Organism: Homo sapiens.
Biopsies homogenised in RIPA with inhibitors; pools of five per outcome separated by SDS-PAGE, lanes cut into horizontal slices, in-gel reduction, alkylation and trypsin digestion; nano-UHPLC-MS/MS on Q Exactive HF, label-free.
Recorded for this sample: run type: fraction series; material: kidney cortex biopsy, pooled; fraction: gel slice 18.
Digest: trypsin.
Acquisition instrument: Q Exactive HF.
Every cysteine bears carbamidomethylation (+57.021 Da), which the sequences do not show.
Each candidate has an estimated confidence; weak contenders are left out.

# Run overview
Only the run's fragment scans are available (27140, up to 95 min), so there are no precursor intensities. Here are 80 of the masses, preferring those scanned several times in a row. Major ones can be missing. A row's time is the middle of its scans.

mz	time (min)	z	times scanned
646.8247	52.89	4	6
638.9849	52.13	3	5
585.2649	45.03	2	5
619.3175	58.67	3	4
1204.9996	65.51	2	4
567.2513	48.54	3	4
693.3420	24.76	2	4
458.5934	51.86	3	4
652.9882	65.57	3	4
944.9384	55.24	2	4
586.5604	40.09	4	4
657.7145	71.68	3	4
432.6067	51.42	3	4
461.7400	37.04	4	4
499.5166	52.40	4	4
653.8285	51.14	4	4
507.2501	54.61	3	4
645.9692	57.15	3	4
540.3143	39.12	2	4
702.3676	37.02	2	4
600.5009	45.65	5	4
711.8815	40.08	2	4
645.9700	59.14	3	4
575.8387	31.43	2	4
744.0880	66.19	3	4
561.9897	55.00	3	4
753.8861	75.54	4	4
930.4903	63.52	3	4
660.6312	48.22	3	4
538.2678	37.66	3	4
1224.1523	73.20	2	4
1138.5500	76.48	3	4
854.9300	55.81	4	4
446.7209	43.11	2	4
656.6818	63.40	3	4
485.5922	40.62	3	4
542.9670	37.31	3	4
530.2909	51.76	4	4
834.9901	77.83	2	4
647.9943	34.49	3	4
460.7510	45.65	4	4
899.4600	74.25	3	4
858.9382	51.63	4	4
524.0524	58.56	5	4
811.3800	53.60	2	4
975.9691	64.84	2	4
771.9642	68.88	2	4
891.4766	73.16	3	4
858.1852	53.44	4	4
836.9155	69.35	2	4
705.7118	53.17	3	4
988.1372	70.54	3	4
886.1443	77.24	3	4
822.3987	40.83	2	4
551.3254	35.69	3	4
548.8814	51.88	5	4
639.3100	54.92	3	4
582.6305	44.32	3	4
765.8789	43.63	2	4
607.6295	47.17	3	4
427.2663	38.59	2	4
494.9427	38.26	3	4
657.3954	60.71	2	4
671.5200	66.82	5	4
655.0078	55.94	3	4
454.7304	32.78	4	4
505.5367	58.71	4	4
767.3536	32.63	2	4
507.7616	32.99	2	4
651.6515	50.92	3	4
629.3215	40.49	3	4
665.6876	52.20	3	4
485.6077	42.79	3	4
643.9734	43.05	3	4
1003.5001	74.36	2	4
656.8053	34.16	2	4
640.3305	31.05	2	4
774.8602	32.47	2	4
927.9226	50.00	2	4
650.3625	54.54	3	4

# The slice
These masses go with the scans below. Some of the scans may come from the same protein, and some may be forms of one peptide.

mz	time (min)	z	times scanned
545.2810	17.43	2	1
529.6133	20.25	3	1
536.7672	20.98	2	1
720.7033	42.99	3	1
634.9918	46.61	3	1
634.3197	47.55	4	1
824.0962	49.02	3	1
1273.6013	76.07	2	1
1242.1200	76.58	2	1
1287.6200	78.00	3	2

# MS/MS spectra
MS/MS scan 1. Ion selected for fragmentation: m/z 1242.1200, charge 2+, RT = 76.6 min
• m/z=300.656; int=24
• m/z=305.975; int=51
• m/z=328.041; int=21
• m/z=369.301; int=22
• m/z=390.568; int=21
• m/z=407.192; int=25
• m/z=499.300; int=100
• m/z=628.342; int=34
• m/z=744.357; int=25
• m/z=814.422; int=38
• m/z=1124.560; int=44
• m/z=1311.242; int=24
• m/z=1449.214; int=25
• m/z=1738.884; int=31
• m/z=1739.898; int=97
Identified fragments:
499.30: y4
628.34: y5
814.42: y6
1124.56: y8
1738.88: y14
744.36: b7
1739.90: y14 iso1
ID: GKELDSNPFASLVFYWEPLNR as its M+1 isotope
Chance of being right: 85%
Source protein: Pyridoxine-5'-phosphate oxidase (PNPO, Q9NVS9)

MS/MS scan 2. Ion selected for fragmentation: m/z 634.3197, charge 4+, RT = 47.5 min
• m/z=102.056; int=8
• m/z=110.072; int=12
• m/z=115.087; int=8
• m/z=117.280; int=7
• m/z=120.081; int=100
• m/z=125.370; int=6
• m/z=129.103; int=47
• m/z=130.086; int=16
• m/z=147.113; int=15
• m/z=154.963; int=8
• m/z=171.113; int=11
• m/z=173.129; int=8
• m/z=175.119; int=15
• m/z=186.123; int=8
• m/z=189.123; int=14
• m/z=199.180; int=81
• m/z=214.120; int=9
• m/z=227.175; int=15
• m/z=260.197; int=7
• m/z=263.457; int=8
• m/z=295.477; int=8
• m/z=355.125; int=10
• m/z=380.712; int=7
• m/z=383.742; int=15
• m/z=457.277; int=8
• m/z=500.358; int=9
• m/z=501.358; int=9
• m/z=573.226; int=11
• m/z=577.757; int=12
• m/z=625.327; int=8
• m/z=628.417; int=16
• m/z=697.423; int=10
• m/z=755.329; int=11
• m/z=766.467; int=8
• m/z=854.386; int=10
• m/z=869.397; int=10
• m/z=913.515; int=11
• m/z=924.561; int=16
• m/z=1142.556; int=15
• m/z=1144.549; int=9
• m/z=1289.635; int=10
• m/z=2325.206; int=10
Identified fragments: none
ID: unassigned

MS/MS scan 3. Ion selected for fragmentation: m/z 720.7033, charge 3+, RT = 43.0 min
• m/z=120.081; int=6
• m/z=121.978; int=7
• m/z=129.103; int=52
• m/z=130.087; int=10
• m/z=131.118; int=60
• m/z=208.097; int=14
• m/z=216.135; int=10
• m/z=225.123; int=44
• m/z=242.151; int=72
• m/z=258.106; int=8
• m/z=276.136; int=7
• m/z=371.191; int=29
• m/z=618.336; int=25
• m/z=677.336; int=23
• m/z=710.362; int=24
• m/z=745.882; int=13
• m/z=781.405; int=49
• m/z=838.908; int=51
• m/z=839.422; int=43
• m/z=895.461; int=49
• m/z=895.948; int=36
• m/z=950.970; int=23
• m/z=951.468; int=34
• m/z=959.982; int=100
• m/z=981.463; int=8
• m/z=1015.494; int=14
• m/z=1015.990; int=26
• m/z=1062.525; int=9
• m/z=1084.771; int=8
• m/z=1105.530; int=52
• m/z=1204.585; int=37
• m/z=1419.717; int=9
Identified fragments:
618.34: y4
1105.53: y8
1204.59: y9
1419.72: y11
710.36: y11^2
745.88: y12^2
781.41: y13^2
838.91: y14^2
895.46: y15^2
959.98: y16^2
242.15: b2
371.19: b3
129.10: y1-H2O
130.09: y1-NH3
950.97: y16-H2O^2
951.47: y16-NH3^2
1015.49: y17-NH3^2
225.12: b2-NH3
216.14: internal-SK
258.11: internal-QE
1015.99: y17-NH3^2 iso1
ID: LQELDAASKVTEQEWREK
Chance of being right: 99%
Source protein: Clathrin light chain B (CLTB, P09497)

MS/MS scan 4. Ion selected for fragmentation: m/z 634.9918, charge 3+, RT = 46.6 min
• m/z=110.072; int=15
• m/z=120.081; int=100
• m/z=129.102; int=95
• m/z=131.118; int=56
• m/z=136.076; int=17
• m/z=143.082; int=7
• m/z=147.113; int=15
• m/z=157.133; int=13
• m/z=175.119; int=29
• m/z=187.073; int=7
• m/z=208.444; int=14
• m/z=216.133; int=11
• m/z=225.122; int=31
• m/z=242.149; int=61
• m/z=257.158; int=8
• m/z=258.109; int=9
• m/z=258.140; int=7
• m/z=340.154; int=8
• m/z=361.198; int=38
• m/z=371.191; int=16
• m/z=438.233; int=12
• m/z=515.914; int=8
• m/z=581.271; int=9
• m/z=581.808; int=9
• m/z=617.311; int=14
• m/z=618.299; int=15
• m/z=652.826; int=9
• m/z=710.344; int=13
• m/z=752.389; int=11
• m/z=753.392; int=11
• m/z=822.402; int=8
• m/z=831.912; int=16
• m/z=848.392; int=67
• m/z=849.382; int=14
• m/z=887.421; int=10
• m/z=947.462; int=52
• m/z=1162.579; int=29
Against scan 3, the neutral mass is about 257.13 Da lighter. Shared peaks include scan 3's b2 and b3. Shifted by that mass, divided by the ion's charge: scan 3's y4 to 361.20 (y2 here), y8 to 848.39 (y6 here), y9 to 947.46 (y7 here), y11 to 1162.58 (y9 here), y12^2 to 617.31 (y10^2 here).
Identified fragments:
175.12: y1
361.20: y2
618.30: y4
848.39: y6
947.46: y7
1162.58: y9
617.31: y10^2
652.83: y11^2
710.34: y12^2
242.15: b2
371.19: b3
822.40: y14-H2O^2
225.12: b2-NH3
143.08: internal-AA
187.07: internal-DA
216.13: internal-SK
258.11: internal-QE
ID: LQELDAASKVTEQEWR
Chance of being right: 99%
Source protein: Clathrin light chain B (CLTB, P09497)

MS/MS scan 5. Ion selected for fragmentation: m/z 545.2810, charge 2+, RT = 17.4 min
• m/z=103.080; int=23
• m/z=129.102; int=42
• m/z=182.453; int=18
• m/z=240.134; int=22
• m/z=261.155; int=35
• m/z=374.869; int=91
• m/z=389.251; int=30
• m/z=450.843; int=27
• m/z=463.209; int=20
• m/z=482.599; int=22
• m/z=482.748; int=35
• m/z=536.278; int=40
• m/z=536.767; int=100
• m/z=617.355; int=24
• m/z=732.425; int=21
Identified fragments:
261.16: y2
389.25: y3
617.36: y5
129.10: y1-H2O
536.28: p-H2O^2
536.77: p-NH3^2
ID: QSEQVEKNK
Chance of being right: 90%
Source protein: Clathrin light chain B (CLTB, P09497)

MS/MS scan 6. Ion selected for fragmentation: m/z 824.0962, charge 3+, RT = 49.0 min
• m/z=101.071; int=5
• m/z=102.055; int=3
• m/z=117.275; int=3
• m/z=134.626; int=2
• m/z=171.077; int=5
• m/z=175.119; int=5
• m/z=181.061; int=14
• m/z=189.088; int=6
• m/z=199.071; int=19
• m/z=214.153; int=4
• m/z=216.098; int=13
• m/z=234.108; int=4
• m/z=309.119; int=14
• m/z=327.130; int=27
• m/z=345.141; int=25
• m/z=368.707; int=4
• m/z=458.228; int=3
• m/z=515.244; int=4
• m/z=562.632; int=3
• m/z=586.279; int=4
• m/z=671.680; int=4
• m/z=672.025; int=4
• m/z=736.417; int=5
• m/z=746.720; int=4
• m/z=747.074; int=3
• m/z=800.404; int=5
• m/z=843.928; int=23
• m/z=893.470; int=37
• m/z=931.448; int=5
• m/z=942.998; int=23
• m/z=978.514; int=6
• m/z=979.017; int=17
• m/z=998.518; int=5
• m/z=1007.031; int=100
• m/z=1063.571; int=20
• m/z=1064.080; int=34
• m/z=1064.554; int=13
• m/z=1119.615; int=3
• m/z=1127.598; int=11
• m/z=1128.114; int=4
Identified fragments:
175.12: y1
736.42: y5
368.71: y5^2
800.40: y13^2
843.93: y14^2
893.47: y15^2
943.00: y16^2
978.51: y17^2
1007.03: y18^2
1063.57: y19^2
1127.60: y20^2
345.14: b3
458.23: b4
515.24: b5
586.28: b6
931.45: y7-NH3
998.52: y18-NH3^2
199.07: b2-H2O
327.13: b3-H2O
102.06: a1
189.09: a2
216.10: internal-SQ
101.07: imm Q
1064.08: y19^2 iso1
ID: (+42.01)-SSQIGAVVSHQSSVIPDREYLR
Chance of being right: 40%
Source protein: Pyridoxine-5'-phosphate oxidase (PNPO, Q9NVS9), if the peptide is right

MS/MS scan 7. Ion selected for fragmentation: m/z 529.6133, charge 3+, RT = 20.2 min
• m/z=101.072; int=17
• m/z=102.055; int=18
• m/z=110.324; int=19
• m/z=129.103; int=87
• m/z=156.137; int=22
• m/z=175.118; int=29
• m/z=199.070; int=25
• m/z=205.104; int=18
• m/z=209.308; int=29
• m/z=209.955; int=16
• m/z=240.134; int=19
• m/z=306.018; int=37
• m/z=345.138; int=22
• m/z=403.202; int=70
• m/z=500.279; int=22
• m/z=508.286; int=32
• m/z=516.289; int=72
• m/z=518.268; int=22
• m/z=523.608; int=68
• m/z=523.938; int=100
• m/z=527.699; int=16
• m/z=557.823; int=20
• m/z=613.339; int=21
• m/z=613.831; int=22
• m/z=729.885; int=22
Identified fragments:
175.12: y1
403.20: y3
516.29: y4
508.29: y8^2
557.82: y9^2
729.89: y12^2
345.14: b3
613.34: y10-NH3^2
199.07: b2-NH3
101.07: a1
523.61: p-H2O^3
523.94: p-NH3^3
500.28: internal-EKNK
102.06: imm E
ID: QSEQVEKNKINNR
Chance of being right: 99%
Source protein: Clathrin light chain B (CLTB, P09497)

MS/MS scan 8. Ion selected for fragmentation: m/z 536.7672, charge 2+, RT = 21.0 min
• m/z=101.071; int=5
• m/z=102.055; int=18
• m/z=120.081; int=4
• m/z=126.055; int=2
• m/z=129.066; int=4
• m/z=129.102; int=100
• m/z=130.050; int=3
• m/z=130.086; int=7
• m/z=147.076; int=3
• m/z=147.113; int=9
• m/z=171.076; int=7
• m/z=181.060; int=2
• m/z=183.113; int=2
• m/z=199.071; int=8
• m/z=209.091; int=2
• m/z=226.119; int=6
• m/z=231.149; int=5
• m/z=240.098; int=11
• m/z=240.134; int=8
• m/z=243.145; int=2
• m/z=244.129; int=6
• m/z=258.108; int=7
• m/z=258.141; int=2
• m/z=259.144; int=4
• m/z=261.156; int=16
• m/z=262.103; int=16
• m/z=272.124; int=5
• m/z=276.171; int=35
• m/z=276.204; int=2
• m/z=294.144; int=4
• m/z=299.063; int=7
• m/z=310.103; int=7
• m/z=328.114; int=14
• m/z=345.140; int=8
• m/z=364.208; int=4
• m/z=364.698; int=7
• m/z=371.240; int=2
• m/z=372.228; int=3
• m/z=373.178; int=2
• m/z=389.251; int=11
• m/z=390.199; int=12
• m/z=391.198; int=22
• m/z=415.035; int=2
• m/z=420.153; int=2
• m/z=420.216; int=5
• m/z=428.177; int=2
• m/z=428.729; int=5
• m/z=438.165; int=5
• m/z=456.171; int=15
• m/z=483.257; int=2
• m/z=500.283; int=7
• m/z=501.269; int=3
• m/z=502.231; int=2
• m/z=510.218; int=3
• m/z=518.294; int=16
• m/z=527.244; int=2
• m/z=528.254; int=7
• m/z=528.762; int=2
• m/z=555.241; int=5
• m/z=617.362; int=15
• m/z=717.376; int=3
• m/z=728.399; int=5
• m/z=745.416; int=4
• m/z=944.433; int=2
Against scan 5, this peptide measures about 17.03 Da lighter. Shared peaks include that scan's y2, y3 and y5.
Identified fragments:
147.11: y1
261.16: y2
389.25: y3
518.29: y4
617.36: y5
745.42: y6
199.07: b2
328.11: b3
456.17: b4
555.24: b5
129.10: y1-H2O
130.09: y1-NH3
243.15: y2-H2O
244.13: y2-NH3
371.24: y3-H2O
372.23: y3-NH3
500.28: y4-H2O
501.27: y4-NH3
728.40: y6-NH3
364.21: y6-H2O^2
364.70: y6-NH3^2
428.73: y7-H2O^2
181.06: b2-H2O
310.10: b3-H2O
438.17: b4-H2O
171.08: a2
428.18: a4
527.24: a5
528.25: p-NH3^2
345.14: internal-SEQ
101.07: imm Q
102.06: imm E
ID: (-17.03)-QSEQVEKNK
Chance of being right: 99%
Source protein: Clathrin light chain B (CLTB, P09497)

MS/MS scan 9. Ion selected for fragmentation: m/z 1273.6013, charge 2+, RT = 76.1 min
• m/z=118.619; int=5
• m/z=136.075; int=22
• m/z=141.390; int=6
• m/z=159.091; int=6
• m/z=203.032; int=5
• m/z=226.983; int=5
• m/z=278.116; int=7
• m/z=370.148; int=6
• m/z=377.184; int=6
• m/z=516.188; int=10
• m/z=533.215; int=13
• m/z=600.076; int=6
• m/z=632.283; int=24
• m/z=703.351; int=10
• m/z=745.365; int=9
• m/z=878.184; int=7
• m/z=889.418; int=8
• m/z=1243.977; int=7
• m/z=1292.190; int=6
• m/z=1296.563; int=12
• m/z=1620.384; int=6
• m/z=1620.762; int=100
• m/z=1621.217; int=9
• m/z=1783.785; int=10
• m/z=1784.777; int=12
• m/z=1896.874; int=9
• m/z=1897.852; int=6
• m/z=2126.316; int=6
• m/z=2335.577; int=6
Identified fragments:
703.35: y6
889.42: y7
1296.56: y10
1620.76: y13
1783.79: y14
1896.87: y15
370.15: b4-H2O
533.22: b5-H2O
632.28: b6-H2O
745.37: b7-H2O
136.08: imm Y
159.09: imm W
1784.78: y14 iso1
ID: SWGGYVLYPQVMEFWQGQTNR
Chance of being right: 90%
Source protein: Pyridoxine-5'-phosphate oxidase (PNPO, Q9NVS9)

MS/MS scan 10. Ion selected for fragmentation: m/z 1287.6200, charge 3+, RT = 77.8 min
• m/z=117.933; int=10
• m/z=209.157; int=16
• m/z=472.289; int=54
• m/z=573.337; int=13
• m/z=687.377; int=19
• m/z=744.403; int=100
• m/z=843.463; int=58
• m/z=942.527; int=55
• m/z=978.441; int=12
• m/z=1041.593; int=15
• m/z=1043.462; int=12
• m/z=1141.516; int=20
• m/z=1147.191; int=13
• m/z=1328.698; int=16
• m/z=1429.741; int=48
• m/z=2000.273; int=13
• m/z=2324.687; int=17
Identified fragments:
472.29: y4
573.34: y5
687.38: y7
744.40: y8
843.46: y9
ID: LGEPEDSLGIVSFLCSEDASYLTGETVM(+15.99)VGGGTPSRL as its M+1 isotope
Chance of being right: 60%
Source protein: Putative dehydrogenase/reductase SDR family member 4-like 1 (DHRS4L1, P0CG22), if the peptide is right

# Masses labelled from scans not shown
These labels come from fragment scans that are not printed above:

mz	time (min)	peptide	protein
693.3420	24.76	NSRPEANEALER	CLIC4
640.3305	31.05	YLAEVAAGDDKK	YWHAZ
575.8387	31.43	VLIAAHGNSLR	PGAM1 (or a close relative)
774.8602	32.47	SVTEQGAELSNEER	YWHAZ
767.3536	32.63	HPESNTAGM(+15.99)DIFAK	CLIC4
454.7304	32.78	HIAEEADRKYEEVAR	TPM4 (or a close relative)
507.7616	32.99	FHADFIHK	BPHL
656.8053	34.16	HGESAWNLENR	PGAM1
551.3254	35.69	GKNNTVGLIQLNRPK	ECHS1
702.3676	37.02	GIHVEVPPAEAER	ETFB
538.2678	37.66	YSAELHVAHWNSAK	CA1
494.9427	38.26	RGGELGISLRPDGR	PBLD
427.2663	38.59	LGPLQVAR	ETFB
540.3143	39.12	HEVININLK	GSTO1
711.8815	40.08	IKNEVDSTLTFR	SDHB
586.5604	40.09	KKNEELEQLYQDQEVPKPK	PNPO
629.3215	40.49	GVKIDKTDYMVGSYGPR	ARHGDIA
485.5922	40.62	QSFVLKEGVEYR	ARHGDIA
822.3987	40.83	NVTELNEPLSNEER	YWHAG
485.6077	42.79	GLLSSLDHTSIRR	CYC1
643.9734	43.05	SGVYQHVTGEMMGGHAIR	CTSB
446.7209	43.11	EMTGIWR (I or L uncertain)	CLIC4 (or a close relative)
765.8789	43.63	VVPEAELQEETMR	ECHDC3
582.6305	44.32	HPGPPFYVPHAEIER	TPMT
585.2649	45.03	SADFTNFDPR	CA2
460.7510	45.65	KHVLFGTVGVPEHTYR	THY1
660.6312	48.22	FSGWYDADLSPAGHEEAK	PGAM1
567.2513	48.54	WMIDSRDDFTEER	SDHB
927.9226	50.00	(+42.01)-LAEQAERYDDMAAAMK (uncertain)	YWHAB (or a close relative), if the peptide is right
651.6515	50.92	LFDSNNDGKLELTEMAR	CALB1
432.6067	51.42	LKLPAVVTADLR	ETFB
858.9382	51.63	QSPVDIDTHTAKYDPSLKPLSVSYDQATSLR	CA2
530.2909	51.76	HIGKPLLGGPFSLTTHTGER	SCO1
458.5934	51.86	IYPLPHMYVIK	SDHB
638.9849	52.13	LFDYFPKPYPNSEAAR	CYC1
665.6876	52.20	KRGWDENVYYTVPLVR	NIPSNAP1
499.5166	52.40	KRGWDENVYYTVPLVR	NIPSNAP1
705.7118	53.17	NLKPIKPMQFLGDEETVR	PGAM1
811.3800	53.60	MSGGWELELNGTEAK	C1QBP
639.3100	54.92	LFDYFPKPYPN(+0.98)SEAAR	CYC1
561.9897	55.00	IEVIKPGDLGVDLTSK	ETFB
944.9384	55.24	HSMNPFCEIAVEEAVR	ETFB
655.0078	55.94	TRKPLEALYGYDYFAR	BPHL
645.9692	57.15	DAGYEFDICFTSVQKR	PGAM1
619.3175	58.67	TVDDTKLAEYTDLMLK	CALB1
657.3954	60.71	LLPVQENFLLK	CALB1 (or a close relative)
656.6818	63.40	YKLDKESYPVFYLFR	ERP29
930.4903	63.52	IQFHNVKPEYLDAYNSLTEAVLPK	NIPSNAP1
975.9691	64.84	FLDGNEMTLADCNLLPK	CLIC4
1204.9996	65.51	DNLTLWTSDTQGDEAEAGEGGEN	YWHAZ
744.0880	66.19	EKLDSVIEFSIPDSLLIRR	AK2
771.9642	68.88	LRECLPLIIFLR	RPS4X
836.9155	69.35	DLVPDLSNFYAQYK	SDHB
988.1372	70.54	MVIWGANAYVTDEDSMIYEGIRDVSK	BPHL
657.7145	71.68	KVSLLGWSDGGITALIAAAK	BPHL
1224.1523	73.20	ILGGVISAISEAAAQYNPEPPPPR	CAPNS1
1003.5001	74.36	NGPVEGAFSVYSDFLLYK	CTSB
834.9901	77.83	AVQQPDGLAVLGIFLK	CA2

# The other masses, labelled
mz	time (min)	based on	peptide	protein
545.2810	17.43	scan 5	QSEQVEKNK	CLTB
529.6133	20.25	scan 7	QSEQVEKNKINNR	CLTB
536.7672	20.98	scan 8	(-17.03)-QSEQVEKNK	CLTB
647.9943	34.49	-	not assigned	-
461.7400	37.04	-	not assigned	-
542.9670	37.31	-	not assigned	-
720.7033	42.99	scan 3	LQELDAASKVTEQEWREK	CLTB
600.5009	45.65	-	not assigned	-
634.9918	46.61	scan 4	LQELDAASKVTEQEWR	CLTB
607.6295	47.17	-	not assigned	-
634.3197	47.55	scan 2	not assigned	-
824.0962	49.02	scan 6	(+42.01)-SSQIGAVVSHQSSVIPDREYLR (only a guess)	PNPO, if the peptide is right
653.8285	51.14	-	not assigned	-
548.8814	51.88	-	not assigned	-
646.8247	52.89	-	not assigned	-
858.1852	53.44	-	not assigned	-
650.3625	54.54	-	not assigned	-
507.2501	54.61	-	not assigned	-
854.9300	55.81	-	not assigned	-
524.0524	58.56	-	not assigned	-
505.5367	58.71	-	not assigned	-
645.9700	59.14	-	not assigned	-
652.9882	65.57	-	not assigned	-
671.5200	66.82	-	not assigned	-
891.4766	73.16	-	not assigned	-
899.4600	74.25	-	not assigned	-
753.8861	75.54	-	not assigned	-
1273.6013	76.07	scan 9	SWGGYVLYPQVMEFWQGQTNR	PNPO
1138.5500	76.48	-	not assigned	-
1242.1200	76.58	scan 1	GKELDSNPFASLVFYWEPLNR as its M+1 isotope	PNPO
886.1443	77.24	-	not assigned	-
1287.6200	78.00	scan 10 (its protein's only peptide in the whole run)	LGEPEDSLGIVSFLCSEDASYLTGETVM(+15.99)VGGGTPSRL as its M+1 isotope (uncertain)	DHRS4L1, if the peptide is right (rests on one peptide)

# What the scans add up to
- Scans 1 and 9: 2 peptides of Pyridoxine-5'-phosphate oxidase (PNPO, Q9NVS9). These scans cover residues 118-138 and 205-225 of its 261 residues. Scan 6 may belong here too.
- Scans 3, 4, 5, 7 and 8: 4 peptides of Clathrin light chain B (CLTB, P09497). These scans cover residues 114-131 and 143-155 of its 229 residues.